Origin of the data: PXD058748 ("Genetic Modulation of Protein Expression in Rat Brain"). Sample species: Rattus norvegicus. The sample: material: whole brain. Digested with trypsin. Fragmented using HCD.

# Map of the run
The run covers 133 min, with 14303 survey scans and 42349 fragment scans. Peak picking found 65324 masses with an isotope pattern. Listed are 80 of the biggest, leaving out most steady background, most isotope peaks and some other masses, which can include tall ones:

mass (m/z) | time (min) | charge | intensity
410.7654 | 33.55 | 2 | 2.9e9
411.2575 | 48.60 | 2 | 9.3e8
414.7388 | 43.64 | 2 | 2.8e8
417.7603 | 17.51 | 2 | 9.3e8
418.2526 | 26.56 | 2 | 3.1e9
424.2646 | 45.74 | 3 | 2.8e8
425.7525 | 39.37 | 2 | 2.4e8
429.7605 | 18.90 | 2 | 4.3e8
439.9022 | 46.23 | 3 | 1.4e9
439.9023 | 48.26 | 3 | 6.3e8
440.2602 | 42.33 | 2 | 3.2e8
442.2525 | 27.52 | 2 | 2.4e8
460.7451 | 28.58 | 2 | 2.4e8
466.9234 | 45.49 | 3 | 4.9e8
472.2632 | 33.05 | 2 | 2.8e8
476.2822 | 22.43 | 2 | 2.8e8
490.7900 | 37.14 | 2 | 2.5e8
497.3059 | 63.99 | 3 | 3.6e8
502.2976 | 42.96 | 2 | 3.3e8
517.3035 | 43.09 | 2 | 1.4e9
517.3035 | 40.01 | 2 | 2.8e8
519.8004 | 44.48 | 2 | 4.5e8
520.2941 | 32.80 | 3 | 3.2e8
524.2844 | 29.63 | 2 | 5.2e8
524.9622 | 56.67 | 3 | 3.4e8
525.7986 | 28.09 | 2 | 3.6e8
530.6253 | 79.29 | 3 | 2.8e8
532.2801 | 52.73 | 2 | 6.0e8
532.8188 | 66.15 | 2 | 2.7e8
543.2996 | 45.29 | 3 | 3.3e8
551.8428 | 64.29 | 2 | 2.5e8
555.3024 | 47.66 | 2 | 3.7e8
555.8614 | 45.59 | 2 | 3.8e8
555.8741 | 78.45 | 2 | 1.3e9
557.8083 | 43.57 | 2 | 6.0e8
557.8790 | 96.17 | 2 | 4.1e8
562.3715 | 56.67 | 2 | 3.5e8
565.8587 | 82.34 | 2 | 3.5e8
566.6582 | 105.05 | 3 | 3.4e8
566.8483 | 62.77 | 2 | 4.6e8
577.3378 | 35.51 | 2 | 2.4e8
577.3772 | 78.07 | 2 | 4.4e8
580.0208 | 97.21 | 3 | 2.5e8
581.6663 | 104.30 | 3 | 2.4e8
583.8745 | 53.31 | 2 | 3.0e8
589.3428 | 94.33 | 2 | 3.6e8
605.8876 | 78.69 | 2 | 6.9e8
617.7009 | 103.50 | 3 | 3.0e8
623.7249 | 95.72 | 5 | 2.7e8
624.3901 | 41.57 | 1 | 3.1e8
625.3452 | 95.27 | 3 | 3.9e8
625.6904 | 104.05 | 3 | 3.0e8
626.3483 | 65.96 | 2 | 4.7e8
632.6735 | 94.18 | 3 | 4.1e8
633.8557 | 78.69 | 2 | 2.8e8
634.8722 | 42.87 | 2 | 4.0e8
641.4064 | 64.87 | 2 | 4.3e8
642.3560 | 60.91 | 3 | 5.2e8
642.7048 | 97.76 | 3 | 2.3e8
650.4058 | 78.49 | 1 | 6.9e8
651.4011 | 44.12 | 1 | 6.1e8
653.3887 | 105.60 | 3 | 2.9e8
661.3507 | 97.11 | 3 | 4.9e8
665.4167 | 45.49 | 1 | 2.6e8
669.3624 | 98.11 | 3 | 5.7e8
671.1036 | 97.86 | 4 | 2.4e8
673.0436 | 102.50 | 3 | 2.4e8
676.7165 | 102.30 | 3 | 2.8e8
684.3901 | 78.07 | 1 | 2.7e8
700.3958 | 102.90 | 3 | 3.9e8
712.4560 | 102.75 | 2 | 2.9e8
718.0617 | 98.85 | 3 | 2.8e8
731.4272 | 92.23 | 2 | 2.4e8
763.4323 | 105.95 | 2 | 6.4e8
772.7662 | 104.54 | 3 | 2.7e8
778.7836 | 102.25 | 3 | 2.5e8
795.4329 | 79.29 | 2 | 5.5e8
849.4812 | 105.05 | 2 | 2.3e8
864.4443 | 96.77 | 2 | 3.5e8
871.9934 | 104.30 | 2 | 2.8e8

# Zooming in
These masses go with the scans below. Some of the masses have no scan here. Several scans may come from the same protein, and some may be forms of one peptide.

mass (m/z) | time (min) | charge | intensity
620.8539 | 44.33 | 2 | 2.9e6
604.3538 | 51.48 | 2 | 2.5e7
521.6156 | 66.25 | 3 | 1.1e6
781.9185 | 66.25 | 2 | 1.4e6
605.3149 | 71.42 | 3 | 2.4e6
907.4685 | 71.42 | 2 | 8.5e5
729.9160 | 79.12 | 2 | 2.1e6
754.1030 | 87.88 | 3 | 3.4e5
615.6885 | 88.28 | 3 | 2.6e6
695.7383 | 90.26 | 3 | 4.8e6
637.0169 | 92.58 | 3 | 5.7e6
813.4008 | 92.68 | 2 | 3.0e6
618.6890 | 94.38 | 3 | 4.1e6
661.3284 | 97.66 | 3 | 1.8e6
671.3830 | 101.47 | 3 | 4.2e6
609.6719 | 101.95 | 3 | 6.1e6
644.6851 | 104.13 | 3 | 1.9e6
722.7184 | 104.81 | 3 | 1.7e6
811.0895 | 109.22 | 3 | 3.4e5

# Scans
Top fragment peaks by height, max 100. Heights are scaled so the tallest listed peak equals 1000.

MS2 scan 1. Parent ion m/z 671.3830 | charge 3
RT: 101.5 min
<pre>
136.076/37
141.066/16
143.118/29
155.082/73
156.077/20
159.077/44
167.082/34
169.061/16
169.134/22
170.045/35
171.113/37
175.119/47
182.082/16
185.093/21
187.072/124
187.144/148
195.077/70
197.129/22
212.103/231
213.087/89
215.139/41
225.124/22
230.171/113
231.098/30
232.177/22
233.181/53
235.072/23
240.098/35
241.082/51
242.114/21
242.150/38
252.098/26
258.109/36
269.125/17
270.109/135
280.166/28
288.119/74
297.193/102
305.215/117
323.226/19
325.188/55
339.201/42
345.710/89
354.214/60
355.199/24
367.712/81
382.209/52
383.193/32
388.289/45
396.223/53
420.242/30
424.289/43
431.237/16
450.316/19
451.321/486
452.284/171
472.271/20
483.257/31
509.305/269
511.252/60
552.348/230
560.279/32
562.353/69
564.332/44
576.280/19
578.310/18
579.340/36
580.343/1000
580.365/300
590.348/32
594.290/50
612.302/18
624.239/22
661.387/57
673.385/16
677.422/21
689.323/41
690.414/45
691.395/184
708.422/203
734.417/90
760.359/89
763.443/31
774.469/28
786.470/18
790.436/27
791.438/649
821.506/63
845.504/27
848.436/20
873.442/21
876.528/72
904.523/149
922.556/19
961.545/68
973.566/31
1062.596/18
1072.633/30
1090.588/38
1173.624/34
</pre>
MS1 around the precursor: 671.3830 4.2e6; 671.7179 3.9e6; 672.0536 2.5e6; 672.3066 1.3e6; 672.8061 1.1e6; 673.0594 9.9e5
Plausible peptides: {"[+304.2071]-FGAPGGLGETLQEK[+304.2071]": "99%"}
From: Choline O-acetyltransferase (Chat, P32738)
Peak annotations: 143.118 internal GL-CO, 155.082 internal PG, 159.077 internal GE-CO, 169.061 internal GE-H2O, 171.113 internal GL, 187.072 internal GE, 187.144 internal TL-CO, 197.129 internal TL-H2O, 212.103 internal PGG, 213.087 internal ET-H2O, 215.139 internal TL, 231.098 internal ET, 240.098 internal QE-H2O, 242.150 internal LQ, 258.109 internal QE, 270.109 internal GET-H2O, 288.119 internal GET, 305.215 tag ion, 325.188 internal PGGL, 345.710 y3-H2O²⁺, 382.209 internal PGGLG, 424.289 a1, 451.321 y1, 452.284 b1, 509.305 b2, 511.252 internal PGGLGE, 552.348 a3, 562.353 y2-H2O, 580.343 b3, 580.365 y2, 690.414 y3-H2O, 691.395 y3-NH3, 708.422 y3, 734.417 b5, 763.443 a6, 791.438 b6, 821.506 y4, 876.528 a7, 904.523 b7, 922.556 y5, 961.545 b8, 1062.596 a9, 1090.588 b9, 1173.624 b10-H2O

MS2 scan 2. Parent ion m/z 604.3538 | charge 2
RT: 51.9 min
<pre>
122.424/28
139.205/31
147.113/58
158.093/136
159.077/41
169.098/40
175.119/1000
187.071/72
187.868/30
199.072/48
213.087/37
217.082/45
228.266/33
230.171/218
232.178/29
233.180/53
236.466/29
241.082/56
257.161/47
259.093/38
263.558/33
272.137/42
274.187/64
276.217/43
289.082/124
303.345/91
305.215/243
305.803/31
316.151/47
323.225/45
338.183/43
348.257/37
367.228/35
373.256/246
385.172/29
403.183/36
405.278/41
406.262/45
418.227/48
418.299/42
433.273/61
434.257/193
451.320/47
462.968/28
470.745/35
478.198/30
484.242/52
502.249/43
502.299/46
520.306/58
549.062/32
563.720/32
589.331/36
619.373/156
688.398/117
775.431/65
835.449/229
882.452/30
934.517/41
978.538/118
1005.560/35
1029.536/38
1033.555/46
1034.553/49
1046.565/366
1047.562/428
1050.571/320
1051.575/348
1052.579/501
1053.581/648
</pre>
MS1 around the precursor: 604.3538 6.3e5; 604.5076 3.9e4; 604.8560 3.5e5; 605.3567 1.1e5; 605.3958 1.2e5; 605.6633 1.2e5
Plausible peptides: {"[+304.2071]-QSVSEVVR": "99%"}
From: Dedicator of cytokinesis 9 (Dock9, F1LSM8)
Peak annotations: 158.093 y1-NH3, 175.119 y1, 257.161 y2-NH3, 274.187 y2, 305.215 tag ion, 316.151 internal VSE, 373.256 y3, 403.183 internal SVSE, 405.278 a1, 433.273 b1, 502.299 y4, 520.306 b2, 589.331 y5, 619.373 b3, 688.398 y6, 775.431 y7, 835.449 b5, 934.517 b6

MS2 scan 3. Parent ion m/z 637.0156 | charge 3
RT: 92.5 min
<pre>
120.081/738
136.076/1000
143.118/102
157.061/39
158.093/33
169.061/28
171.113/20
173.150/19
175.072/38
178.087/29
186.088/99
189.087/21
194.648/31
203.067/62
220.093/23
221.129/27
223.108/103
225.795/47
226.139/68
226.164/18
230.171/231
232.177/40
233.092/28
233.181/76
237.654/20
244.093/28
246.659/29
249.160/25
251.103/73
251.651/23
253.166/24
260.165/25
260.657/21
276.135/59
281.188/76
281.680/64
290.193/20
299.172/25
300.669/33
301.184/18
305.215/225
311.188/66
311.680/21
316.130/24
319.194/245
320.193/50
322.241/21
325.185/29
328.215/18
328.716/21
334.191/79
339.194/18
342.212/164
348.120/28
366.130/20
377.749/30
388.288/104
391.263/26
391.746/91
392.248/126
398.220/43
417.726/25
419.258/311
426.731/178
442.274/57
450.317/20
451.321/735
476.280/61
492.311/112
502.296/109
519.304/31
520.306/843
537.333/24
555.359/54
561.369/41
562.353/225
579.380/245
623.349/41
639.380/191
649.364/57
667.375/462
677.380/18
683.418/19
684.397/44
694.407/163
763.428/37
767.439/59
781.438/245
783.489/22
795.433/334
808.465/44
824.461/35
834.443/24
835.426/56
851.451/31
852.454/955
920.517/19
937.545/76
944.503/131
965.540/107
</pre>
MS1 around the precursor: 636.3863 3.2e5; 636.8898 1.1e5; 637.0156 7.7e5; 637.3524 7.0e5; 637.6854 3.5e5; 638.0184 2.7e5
Plausible peptides: {"[+304.2071]-NTFQGIYSDQK[+304.2071]": "99%"}
From: ubiquitinyl hydrolase 1 (Usp24, A0A8I6A2B7)
Peak annotations: 120.081 imm(F), 136.076 imm(Y), 143.118 internal GI-CO, 158.093 internal QG-CO, 171.113 internal GI, 175.072 internal SD-CO, 186.088 internal QG, 203.067 internal SD, 223.108 internal YS-CO, 226.164 y1²⁺, 233.092 internal YS-H2O, 244.093 internal DQ, 251.103 internal YS, 276.135 internal FQ, 281.680 y2-NH3²⁺, 290.193 y2²⁺, 299.172 internal QGI, 305.215 tag ion, 339.194 y3-NH3²⁺, 348.120 internal YSD-H2O, 366.130 internal YSD, 391.263 a1, 419.258 b1, 451.321 y1, 492.311 a2, 502.296 b2-H2O, 520.306 b2, 561.369 y2-H2O, 562.353 y2-NH3, 579.380 y2, 639.380 a3, 649.364 b3-H2O, 667.375 b3, 677.380 y3-NH3, 694.407 y3, 763.428 y4-H2O, 767.439 a4, 781.438 y4, 795.433 b4, 824.461 a5, 834.443 b5-H2O, 835.426 b5-NH3, 852.454 b5, 937.545 a6, 944.503 y5, 965.540 b6

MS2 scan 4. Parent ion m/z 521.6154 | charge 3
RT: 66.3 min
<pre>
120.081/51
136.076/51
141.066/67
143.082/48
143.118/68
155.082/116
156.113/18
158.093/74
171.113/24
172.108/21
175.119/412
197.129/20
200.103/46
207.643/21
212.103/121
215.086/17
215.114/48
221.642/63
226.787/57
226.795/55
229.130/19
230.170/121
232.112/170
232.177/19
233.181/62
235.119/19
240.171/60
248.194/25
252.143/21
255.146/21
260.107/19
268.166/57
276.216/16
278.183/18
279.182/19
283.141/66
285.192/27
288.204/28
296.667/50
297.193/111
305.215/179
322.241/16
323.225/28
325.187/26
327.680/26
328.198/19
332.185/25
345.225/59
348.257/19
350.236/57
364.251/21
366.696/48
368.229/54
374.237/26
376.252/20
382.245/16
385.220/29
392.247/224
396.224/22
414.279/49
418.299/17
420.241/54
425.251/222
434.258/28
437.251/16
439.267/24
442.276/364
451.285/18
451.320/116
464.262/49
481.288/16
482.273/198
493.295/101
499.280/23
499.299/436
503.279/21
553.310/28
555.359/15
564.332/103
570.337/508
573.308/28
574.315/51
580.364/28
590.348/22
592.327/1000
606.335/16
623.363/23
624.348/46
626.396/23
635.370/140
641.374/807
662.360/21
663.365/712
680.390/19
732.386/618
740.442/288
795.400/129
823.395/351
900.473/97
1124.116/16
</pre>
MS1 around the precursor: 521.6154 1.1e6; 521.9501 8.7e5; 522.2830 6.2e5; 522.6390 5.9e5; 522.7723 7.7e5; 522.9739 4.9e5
Plausible peptides: {"[+304.2071]-SEAAC[+57.0215]VAAGPGIR": "99%"}
From: Attractin (Atrn, Q99J86)
Peak annotations: 143.082 internal AA, 143.118 internal VA-CO, 155.082 internal GP, 158.093 y1-NH3, 171.113 internal VA, 175.119 y1, 200.103 internal AAG, 212.103 internal GPG, 221.642 y4²⁺, 232.112 internal C[+57.0215]V-CO, 260.107 internal C[+57.0215]V, 268.166 internal PGI, 283.141 internal AGPG, 288.204 y2, 305.215 tag ion, 325.187 internal GPGI, 328.198 y3-NH3, 345.225 y3, 364.251 a1, 392.247 b1, 425.251 y4-NH3, 442.276 y4, 482.273 y5-NH3, 493.295 a2, 499.299 y5, 503.279 b2-H2O, 553.310 y6-NH3, 564.332 a3, 570.337 y6, 574.315 b3-H2O, 592.327 b3, 624.348 y7-NH3, 635.370 a4, 641.374 y7, 663.365 b4, 740.442 y8, 795.400 a5, 823.395 b5, 900.473 y9

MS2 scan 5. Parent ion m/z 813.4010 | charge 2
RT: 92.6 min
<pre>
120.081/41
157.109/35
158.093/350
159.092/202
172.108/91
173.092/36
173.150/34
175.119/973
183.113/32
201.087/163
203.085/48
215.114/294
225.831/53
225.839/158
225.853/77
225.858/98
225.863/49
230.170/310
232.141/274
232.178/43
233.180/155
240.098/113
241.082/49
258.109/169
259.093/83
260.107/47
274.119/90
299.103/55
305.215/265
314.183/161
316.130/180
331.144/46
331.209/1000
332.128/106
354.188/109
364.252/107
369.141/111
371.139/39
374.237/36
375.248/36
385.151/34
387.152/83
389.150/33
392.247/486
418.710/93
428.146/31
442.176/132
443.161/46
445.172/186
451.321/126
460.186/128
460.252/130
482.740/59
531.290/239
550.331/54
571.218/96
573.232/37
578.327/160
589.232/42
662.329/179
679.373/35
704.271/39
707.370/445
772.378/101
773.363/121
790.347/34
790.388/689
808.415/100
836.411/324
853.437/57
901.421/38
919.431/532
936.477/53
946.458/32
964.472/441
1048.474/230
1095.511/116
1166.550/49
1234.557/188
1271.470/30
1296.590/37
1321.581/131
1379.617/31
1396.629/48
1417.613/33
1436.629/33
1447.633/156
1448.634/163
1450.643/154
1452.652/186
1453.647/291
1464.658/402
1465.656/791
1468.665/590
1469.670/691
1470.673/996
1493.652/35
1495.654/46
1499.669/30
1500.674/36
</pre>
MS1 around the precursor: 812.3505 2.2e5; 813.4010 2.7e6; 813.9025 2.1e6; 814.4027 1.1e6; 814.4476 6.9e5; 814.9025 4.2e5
Plausible peptides: {"[+304.2071]-SWEEQMAEVGR": "99%"}
From: Transcription factor A, mitochondrial (Tfam, Q91ZW1)
Peak annotations: 157.109 y1-H2O, 158.093 y1-NH3, 159.092 imm(W), 173.092 internal AE-CO, 175.119 y1, 201.087 internal AE, 203.085 internal MA, 215.114 y2-NH3, 232.141 y2, 240.098 internal EQ-H2O, 241.082 internal EE-H2O, 258.109 internal EQ, 259.093 internal EE, 260.107 internal QM, 305.215 tag ion, 314.183 y3-NH3, 316.130 internal WE, 331.144 internal QMA, 331.209 y3, 332.128 internal MAE, 364.252 a1, 369.141 internal EEQ-H2O, 371.139 internal EQM-H2O, 387.152 internal EEQ, 389.150 internal EQM, 392.247 b1, 445.172 internal WEE, 460.186 internal EQMA, 460.252 y4, 531.290 y5, 550.331 a2, 573.232 internal WEEQ, 578.327 b2, 662.329 y6, 679.373 a3, 707.370 b3, 772.378 y7-H2O, 773.363 y7-NH3, 790.388 y7, 808.415 a4, 836.411 b4, 901.421 y8-H2O, 919.431 y8, 936.477 a5, 946.458 b5-H2O, 964.472 b5, 1048.474 y9, 1095.511 b6, 1166.550 b7, 1234.557 y10

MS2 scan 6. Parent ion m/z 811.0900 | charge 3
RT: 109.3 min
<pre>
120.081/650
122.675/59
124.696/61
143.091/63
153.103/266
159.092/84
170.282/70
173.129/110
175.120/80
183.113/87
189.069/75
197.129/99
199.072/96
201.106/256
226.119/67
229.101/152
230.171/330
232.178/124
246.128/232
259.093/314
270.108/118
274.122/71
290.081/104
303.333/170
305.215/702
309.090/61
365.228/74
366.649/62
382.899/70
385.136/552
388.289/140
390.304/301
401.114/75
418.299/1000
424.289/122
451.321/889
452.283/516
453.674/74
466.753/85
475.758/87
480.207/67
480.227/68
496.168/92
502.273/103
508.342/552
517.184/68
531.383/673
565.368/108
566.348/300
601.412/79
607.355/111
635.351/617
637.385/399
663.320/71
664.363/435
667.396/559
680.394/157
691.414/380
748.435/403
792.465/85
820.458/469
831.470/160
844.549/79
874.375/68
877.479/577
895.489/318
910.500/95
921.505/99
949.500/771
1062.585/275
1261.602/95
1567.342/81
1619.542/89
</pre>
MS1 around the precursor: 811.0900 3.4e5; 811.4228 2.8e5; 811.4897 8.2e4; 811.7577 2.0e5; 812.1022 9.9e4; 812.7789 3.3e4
Plausible peptides: {"[+304.2071]-LLC[+57.0215]EELC[+57.0215]SLNPMTDK[+304.2071]": "99%"}
From: DIS3-like exonuclease 2 (Dis3l2, A0A0G2K6W6)
Peak annotations: 305.215 tag ion, 390.304 a1, 418.299 b1, 451.321 y1, 531.383 b2, 566.348 y2, 667.396 y3, 691.414 b3, 792.465 a4, 820.458 b4, 877.479 y5-H2O, 895.489 y5, 921.505 a5, 949.500 b5, 1062.585 b6

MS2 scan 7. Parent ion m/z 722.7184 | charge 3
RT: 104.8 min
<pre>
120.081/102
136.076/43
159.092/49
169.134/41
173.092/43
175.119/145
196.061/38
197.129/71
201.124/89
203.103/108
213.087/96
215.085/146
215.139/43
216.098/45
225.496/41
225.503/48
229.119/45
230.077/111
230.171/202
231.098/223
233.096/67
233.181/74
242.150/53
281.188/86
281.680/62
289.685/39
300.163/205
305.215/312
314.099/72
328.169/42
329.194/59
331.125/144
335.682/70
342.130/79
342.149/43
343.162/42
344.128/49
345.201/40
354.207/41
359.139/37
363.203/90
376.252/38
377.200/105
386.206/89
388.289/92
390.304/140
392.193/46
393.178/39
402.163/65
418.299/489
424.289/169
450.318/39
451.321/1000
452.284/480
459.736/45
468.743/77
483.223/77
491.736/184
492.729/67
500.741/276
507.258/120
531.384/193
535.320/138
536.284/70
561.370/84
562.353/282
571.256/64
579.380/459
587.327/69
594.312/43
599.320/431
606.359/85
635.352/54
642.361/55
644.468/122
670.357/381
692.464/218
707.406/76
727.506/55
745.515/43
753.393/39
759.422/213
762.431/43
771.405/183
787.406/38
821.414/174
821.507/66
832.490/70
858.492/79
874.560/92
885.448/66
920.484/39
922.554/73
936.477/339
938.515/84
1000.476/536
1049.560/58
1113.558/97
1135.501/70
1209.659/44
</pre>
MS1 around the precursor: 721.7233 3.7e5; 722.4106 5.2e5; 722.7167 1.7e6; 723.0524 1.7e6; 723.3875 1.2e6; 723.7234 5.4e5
Plausible peptides: {"[+304.2071]-FM[+15.9949]ATNDLMTELQK[+304.2071]": "99%"}
From: Cullin-associated NEDD8-dissociated protein 1 (Cand1, P97536)
Peak annotations: 120.081 imm(F), 281.680 y2-NH3²⁺, 305.215 tag ion, 331.125 internal TND, 343.162 internal NDL, 402.163 internal ATND, 424.289 a1, 451.321 y1, 452.284 b1, 535.320 b2-CH4SO, 561.370 y2-H2O, 562.353 y2-NH3, 579.380 y2, 599.320 b2, 606.359 b3-CH4SO, 642.361 a3, 670.357 b3, 692.464 y3, 707.406 b4-CH4SO, 753.393 b4-H2O, 771.405 b4, 821.507 y4, 885.448 b5, 922.554 y5, 936.477 b6-CH4SO, 1000.476 b6, 1049.560 b7-CH4SO, 1113.558 b7

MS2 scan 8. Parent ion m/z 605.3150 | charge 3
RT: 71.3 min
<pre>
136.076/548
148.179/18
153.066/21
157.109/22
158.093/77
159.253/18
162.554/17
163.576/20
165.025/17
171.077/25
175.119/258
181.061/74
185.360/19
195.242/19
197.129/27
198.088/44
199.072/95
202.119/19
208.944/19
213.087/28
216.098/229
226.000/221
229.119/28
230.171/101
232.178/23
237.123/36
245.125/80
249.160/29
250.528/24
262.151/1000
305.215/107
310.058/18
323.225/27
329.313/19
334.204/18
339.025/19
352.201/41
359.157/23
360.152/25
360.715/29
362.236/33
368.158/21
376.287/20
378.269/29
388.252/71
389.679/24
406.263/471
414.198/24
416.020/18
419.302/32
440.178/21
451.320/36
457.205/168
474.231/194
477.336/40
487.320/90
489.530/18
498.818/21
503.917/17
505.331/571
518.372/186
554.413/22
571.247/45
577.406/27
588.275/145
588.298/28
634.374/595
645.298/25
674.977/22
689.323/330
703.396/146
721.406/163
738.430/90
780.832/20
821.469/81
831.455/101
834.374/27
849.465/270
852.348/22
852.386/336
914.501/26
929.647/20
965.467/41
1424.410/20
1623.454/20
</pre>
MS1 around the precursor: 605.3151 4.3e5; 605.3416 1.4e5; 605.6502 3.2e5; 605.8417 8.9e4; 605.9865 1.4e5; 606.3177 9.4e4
Plausible peptides: {"[+304.2071]-TVESQLYTNPDSR": "99%"}
From: Dedicator of cytokinesis protein 4 (Dock4, A0A8I5ZNR8)
Peak annotations: 136.076 imm(Y), 157.109 y1-H2O, 158.093 y1-NH3, 175.119 y1, 198.088 internal SQ-H2O, 213.087 internal PD, 216.098 internal SQ, 229.119 internal VE, 245.125 y2-NH3, 262.151 y2, 305.215 tag ion, 360.152 y3-NH3, 378.269 a1, 406.263 b1, 457.205 y4-NH3, 474.231 y4, 477.336 a2, 487.320 b2-H2O, 505.331 b2, 571.247 y5-NH3, 588.275 y5, 634.374 b3, 689.323 y6, 703.396 b4-H2O, 721.406 b4, 821.469 a5, 831.455 b5-H2O, 834.374 y7-H2O, 849.465 b5, 852.386 y7, 965.467 y8

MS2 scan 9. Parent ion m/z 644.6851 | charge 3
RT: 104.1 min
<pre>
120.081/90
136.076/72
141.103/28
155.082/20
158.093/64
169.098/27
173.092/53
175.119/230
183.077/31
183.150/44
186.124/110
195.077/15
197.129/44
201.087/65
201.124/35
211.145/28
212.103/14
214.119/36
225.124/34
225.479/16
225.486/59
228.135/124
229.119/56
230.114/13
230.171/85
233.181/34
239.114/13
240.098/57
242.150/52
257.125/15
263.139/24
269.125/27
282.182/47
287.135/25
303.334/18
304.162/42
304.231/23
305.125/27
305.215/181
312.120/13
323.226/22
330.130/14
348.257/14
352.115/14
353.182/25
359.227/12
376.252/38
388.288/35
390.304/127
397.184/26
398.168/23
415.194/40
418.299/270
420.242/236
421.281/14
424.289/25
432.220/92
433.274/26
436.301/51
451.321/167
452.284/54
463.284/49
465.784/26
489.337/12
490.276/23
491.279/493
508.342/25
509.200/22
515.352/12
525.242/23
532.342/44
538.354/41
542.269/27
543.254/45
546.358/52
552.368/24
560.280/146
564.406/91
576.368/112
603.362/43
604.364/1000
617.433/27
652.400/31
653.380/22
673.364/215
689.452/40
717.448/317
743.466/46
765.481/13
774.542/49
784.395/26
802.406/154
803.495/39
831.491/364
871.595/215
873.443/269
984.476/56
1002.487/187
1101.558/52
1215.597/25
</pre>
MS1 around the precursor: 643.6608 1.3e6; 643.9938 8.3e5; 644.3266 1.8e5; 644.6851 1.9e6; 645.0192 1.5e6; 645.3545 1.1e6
Plausible peptides: {"[+304.2071]-DALLNVEAELQQER": "99%"}
From: Family with sequence similarity 184, member A (Fam184a, A0A8I5ZS46)
Peak annotations: 158.093 y1-NH3, 173.092 internal EA-CO, 175.119 y1, 183.077 internal EA-H2O, 186.124 internal NV-CO, 201.087 internal EA, 201.124 internal VE-CO, 214.119 internal NV, 228.135 internal LN, 229.119 internal VE, 242.150 internal LQ, 257.125 internal QQ, 287.135 y2-NH3, 304.162 y2, 305.215 tag ion, 312.120 internal EAE-H2O, 330.130 internal EAE, 415.194 y3-NH3, 420.242 b1, 432.220 y3, 463.284 a2, 491.279 b2, 542.269 y4-H2O, 543.254 y4-NH3, 560.280 y4, 576.368 a3, 604.364 b3, 673.364 y5, 689.452 a4, 717.448 b4, 784.395 y6-H2O, 802.406 y6, 803.495 a5, 831.491 b5, 873.443 y7, 984.476 y8-H2O, 1002.487 y8, 1101.558 y9, 1215.597 y10

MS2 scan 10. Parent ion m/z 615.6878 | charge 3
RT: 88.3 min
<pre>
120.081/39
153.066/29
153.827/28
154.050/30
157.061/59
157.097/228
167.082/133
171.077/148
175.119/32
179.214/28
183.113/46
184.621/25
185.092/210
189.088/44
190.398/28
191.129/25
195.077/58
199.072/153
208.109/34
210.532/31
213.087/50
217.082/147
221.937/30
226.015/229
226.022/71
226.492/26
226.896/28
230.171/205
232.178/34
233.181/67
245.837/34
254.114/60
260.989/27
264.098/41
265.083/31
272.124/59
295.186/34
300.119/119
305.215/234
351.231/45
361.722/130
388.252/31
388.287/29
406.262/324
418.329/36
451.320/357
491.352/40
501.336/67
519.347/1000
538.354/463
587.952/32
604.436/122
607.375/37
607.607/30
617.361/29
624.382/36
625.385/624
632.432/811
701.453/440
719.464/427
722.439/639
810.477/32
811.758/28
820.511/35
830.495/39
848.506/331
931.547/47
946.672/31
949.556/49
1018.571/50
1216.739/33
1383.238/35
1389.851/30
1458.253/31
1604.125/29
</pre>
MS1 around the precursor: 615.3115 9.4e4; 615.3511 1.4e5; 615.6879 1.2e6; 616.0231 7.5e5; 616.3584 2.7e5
Plausible peptides: {"[+304.2071]-TLLSETSSPSSK[+304.2071]": "99%"}
From: ubiquitinyl hydrolase 1 (Usp24, A0A8I6A2B7)
Peak annotations: 157.097 internal SP-CO, 167.082 internal SP-H2O, 171.077 internal TS-H2O, 185.092 internal SP, 189.088 internal TS, 199.072 internal SE-H2O, 217.082 internal SE, 254.114 internal SSP-H2O, 272.124 internal SSP, 305.215 tag ion, 361.722 y4²⁺, 406.262 b1, 451.320 y1, 491.352 a2, 501.336 b2-H2O, 519.347 b2, 538.354 y2, 604.436 a3, 607.375 y3-H2O, 625.385 y3, 632.432 b3, 701.453 b4-H2O, 719.464 b4, 722.439 y4, 820.511 a5, 830.495 b5-H2O, 848.506 b5, 931.547 b6-H2O, 949.556 b6, 1018.571 b7-H2O

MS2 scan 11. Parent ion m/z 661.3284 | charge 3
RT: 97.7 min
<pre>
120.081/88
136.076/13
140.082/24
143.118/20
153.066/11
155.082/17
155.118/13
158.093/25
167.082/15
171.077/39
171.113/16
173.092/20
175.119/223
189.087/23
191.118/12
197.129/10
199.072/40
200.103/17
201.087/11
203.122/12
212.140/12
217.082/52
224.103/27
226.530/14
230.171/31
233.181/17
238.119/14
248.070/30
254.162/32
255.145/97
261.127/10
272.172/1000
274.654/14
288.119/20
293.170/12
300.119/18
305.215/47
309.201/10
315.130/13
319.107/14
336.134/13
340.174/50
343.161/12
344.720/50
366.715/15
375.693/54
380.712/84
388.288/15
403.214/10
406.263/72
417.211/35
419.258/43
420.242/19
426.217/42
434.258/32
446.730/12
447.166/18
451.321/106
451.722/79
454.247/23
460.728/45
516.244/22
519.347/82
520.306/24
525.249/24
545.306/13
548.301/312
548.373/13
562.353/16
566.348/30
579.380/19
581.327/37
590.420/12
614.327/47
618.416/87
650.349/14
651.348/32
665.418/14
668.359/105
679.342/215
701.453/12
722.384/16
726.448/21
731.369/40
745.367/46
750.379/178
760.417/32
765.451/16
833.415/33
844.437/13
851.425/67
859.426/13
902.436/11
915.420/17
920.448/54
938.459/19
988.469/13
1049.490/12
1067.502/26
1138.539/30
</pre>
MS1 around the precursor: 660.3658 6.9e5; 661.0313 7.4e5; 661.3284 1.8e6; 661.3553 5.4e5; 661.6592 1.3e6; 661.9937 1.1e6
Plausible peptides: {"[+304.2071]-NEMATSEAVMGLGDPR": "99%"}
From: Gamma-aminobutyric acid receptor subunit beta-2 (Gabrb2, P63138)
Peak annotations: 143.118 internal AV-CO, 155.082 internal AT-H2O, 158.093 y1-NH3, 171.077 internal TS-H2O, 171.113 internal AV, 173.092 internal AT, 175.119 y1, 189.087 internal TS, 199.072 internal SE-H2O, 201.087 internal EA, 217.082 internal SE, 254.162 y2-H2O, 255.145 y2-NH3, 272.172 y2, 288.119 internal SEA, 305.215 tag ion, 343.161 internal GLGD, 419.258 b1, 520.306 a2, 548.301 b2, 614.327 y6, 651.348 a3, 679.342 b3, 722.384 a4, 745.367 y7, 750.379 b4, 833.415 b5-H2O, 844.437 y8, 851.425 b5, 920.448 b6-H2O, 938.459 b6, 1049.490 b7-H2O, 1067.502 b7, 1138.539 b8
Probable co-eluting peptide: [+304.2071]-TLVM[+15.9949]LDEQGEQLER (3+), giving 519.347 b2, 545.306 y4, 618.416 b3, 731.369 y6, 765.451 b4, 859.426 y7, 988.469 y8

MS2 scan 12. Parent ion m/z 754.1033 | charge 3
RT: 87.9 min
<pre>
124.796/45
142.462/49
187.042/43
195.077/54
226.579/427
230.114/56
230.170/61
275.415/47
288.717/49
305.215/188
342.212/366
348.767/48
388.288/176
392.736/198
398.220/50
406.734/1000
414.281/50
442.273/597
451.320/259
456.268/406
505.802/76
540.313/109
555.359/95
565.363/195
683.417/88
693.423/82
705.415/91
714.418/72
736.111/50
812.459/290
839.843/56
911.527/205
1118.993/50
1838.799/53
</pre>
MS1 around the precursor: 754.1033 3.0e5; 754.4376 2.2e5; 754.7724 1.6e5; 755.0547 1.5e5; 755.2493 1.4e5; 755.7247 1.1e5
Plausible peptides: {"[+304.2071]-HIQEVVSLQTQQNK[+304.2071]": "99%"}
From: Serine/threonine-protein kinase WNK3 (Wnk3, A0A1W2Q671)
Peak annotations: 230.114 internal QT, 305.215 tag ion, 342.212 b3²⁺, 398.220 b4-NH3²⁺, 406.734 b4²⁺, 414.281 a1, 442.273 b1, 451.320 y1, 456.268 b5²⁺, 505.802 b6²⁺, 540.313 b7-H2O²⁺, 555.359 b2, 565.363 y2, 683.417 b3, 693.423 y3, 812.459 b4, 911.527 b5

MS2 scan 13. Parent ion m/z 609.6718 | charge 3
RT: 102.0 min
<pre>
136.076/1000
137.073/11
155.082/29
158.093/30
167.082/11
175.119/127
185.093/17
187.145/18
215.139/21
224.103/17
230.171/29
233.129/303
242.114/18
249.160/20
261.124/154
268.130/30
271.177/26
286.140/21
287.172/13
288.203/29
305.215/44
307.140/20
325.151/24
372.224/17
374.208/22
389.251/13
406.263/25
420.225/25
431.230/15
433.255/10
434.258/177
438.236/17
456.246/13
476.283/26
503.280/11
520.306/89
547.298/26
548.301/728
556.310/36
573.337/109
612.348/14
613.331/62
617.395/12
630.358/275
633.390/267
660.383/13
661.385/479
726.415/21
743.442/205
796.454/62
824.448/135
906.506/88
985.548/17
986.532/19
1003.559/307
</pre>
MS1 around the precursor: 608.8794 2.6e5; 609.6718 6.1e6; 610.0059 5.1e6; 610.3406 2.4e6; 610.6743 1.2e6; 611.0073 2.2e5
Plausible peptides: {"[+304.2071]-ENLYPYLGPSTLR": "99%"}
From: Vacuolar protein sorting-associated protein 45 (Vps45, O08700)
Peak annotations: 136.076 imm(Y), 155.082 internal GP, 158.093 y1-NH3, 167.082 internal PS-H2O, 175.119 y1, 185.093 internal PS, 187.145 internal TL-CO, 215.139 internal TL, 224.103 internal GPS-H2O, 233.129 internal YP-CO, 242.114 internal GPS, 261.124 internal YP, 268.130 internal PST-H2O, 271.177 y2-NH3, 286.140 internal PST, 287.172 y5²⁺, 288.203 y2, 305.215 tag ion, 372.224 y7²⁺, 374.208 internal LYP, 389.251 y3, 406.263 a1, 431.230 internal PYLG, 434.258 b1, 476.283 y4, 520.306 a2, 548.301 b2, 556.310 y5-NH3, 573.337 y5, 612.348 y6-H2O, 613.331 y6-NH3, 630.358 y6, 633.390 a3, 661.385 b3, 726.415 y7-NH3, 743.442 y7, 796.454 a4, 824.448 b4, 906.506 y8, 985.548 y9-H2O, 986.532 y9-NH3, 1003.559 y9

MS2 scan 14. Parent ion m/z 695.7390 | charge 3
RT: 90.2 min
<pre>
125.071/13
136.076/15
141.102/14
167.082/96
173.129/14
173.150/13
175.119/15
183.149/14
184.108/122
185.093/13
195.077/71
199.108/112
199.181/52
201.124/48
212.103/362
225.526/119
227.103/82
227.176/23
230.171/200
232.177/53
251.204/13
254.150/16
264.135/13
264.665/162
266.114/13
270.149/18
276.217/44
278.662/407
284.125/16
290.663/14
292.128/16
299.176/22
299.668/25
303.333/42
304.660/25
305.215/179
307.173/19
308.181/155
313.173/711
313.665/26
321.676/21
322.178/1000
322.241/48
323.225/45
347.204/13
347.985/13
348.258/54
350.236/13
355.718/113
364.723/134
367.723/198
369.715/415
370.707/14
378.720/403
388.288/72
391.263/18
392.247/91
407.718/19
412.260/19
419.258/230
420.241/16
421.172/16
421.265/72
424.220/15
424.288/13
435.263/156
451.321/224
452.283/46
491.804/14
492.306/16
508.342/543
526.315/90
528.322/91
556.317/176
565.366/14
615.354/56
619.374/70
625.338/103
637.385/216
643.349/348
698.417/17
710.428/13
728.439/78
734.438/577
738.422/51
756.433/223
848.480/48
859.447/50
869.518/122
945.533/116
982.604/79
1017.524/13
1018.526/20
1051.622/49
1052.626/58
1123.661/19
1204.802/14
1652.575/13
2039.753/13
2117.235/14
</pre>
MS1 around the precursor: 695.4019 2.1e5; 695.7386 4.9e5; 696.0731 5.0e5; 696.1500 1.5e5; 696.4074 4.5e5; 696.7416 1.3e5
Plausible peptides: {"[+304.2071]-NHSIILSAPNPEGK[+304.2071]": "99%"}
From: Syntaxin-2 (Stx2, P50279)
Peak annotations: 173.129 internal SI-CO, 184.108 internal PN-CO, 199.108 internal PE-CO, 199.181 internal II-CO, 201.124 internal SI, 212.103 internal PN, 227.103 internal PE, 227.176 internal II, 266.114 internal PEG-H2O, 270.149 b2-NH3²⁺, 278.662 b2²⁺, 284.125 internal PEG, 305.215 tag ion, 313.173 b3-H2O²⁺, 313.665 b3-NH3²⁺, 322.178 b3²⁺, 367.723 y4²⁺, 369.715 b4-H2O²⁺, 378.720 b4²⁺, 391.263 a1, 419.258 b1, 435.263 b5²⁺, 451.321 y1, 491.804 b6²⁺, 492.306 b6²⁺ 13C, 508.342 y2, 526.315 b7-H2O²⁺, 528.322 a2, 556.317 b2, 615.354 a3, 619.374 y3-H2O, 625.338 b3-H2O, 637.385 y3, 643.349 b3, 728.439 a4, 734.438 y4, 738.422 b4-H2O, 756.433 b4, 848.480 y5, 869.518 b5, 945.533 y6, 982.604 b6, 1051.622 b7-H2O, 1052.626 b7-H2O 13C

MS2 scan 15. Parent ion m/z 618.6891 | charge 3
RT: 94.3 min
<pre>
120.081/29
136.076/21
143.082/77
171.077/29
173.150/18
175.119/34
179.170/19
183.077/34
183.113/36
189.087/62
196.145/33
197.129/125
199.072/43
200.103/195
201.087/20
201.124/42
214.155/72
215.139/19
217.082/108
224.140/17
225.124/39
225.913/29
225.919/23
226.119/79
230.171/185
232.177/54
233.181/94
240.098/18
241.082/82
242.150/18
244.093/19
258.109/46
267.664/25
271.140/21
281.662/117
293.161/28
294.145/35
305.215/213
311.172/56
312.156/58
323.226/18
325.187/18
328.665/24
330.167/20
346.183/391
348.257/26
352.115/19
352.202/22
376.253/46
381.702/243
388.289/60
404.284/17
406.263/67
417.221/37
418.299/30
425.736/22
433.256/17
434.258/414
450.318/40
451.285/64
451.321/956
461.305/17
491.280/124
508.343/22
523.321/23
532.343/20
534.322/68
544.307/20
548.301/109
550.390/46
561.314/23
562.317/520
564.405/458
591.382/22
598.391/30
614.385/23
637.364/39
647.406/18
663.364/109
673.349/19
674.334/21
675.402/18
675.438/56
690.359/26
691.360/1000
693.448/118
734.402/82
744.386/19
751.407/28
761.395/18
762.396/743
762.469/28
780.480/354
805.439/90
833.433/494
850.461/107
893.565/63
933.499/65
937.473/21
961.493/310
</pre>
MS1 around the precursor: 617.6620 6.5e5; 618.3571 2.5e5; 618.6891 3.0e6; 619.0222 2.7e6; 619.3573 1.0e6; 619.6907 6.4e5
Plausible peptides: {"[+304.2071]-EQEAAQISELK[+304.2071]": "99%"}
From: Nuclear mitotic apparatus protein 1 (Numa1, F1LW91)
Peak annotations: 143.082 internal AA, 183.077 internal EA-H2O, 183.113 internal IS-H2O, 189.087 internal SE-CO, 199.072 internal SE-H2O, 200.103 internal AQ, 201.087 internal EA, 201.124 internal IS, 214.155 internal QI-CO, 217.082 internal SE, 240.098 internal QE-H2O, 242.150 internal QI, 258.109 internal QE, 271.140 internal AAQ, 305.215 tag ion, 312.156 internal ISE-H2O, 330.167 internal ISE, 406.263 a1, 434.258 b1, 451.321 y1, 534.322 a2, 544.307 b2-H2O, 562.317 b2, 564.405 y2, 663.364 a3, 673.349 b3-H2O, 674.334 b3-NH3, 675.438 y3-H2O, 691.360 b3, 693.448 y3, 734.402 a4, 744.386 b4-H2O, 762.396 b4, 762.469 y4-H2O, 780.480 y4, 805.439 a5, 833.433 b5, 893.565 y5, 933.499 a6, 961.493 b6

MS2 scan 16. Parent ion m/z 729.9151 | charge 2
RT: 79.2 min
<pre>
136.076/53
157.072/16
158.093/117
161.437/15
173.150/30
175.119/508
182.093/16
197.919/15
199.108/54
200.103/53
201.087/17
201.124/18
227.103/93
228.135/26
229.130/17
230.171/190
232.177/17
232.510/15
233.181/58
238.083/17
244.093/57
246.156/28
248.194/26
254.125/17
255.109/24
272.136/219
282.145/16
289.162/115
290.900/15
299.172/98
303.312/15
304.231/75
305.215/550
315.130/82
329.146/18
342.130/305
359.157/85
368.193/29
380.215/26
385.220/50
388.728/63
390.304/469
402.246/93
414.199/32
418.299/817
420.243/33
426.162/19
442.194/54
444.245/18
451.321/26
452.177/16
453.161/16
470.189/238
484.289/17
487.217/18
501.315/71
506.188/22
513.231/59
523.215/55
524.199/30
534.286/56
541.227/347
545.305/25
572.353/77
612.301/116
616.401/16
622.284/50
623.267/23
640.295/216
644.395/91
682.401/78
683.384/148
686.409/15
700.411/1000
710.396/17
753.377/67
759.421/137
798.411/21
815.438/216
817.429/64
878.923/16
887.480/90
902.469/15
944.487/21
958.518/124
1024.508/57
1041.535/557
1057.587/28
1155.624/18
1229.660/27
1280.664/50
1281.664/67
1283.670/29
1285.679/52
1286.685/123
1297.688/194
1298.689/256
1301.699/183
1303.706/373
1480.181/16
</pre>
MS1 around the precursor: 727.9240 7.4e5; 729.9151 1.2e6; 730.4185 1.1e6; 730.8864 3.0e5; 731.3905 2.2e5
Plausible peptides: {"[+304.2071]-LPEDQAVINR": "99%"}
From: Dihydroorotate dehydrogenase (quinone), mitochondrial (Dhodh, Q63707)
Peak annotations: 158.093 y1-NH3, 175.119 y1, 199.108 internal PE-CO, 200.103 internal QA, 227.103 internal PE, 228.135 internal IN, 244.093 internal DQ, 272.136 y2-NH3, 289.162 y2, 299.172 internal QAV, 305.215 tag ion, 315.130 internal DQA, 342.130 internal PED, 385.220 y3-NH3, 390.304 a1, 402.246 y3, 414.199 internal DQAV, 418.299 b1, 470.189 internal PEDQ, 484.289 y4-NH3, 501.315 y4, 541.227 internal PEDQA, 572.353 y5, 616.401 a3, 640.295 internal PEDQAV, 644.395 b3, 683.384 y6-NH3, 700.411 y6, 759.421 b4, 798.411 y7-NH3, 815.438 y7, 887.480 b5, 944.487 y8, 958.518 b6, 1024.508 y9-NH3, 1041.535 y9, 1057.587 b7

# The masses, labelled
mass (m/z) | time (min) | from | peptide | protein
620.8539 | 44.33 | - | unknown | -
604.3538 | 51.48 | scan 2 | [+304.2071]-QSVSEVVR | Dock9
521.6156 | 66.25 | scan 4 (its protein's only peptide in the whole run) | [+304.2071]-SEAAC[+57.0215]VAAGPGIR | Atrn (rests on one peptide)
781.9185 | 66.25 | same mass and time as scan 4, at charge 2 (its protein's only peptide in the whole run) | [+304.2071]-SEAAC[+57.0215]VAAGPGIR | Atrn (rests on one peptide)
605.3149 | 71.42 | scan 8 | [+304.2071]-TVESQLYTNPDSR | Dock4
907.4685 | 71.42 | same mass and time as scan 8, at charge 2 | [+304.2071]-TVESQLYTNPDSR | Dock4
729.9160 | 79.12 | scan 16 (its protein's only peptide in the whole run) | [+304.2071]-LPEDQAVINR | Dhodh (rests on one peptide)
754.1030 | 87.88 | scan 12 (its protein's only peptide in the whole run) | [+304.2071]-HIQEVVSLQTQQNK[+304.2071] | Wnk3 (rests on one peptide)
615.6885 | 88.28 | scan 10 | [+304.2071]-TLLSETSSPSSK[+304.2071] | Usp24
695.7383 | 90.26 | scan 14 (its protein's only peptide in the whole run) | [+304.2071]-NHSIILSAPNPEGK[+304.2071] | Stx2 (rests on one peptide)
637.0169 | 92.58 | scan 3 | [+304.2071]-NTFQGIYSDQK[+304.2071] | Usp24
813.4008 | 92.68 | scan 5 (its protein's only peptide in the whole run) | [+304.2071]-SWEEQMAEVGR | Tfam (rests on one peptide)
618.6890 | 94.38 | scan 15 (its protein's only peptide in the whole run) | [+304.2071]-EQEAAQISELK[+304.2071] | Numa1 (rests on one peptide)
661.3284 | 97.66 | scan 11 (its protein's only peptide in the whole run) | [+304.2071]-NEMATSEAVMGLGDPR | Gabrb2 (rests on one peptide)
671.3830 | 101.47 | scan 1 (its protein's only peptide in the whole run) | [+304.2071]-FGAPGGLGETLQEK[+304.2071] | Chat (rests on one peptide)
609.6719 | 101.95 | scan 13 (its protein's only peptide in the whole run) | [+304.2071]-ENLYPYLGPSTLR | Vps45 (rests on one peptide)
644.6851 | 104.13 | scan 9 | [+304.2071]-DALLNVEAELQQER | Fam184a
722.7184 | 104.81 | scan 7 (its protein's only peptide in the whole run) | [+304.2071]-FM[+15.9949]ATNDLMTELQK[+304.2071] | Cand1 (rests on one peptide)
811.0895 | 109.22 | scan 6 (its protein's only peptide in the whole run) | [+304.2071]-LLC[+57.0215]EELC[+57.0215]SLNPMTDK[+304.2071] | Dis3l2 (rests on one peptide)

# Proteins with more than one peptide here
- Scans 3 and 10: 2 peptides of ubiquitinyl hydrolase 1 (Usp24, A0A8I6A2B7). These scans cover residues 1146-1157 and 1817-1827 of its 2637 residues.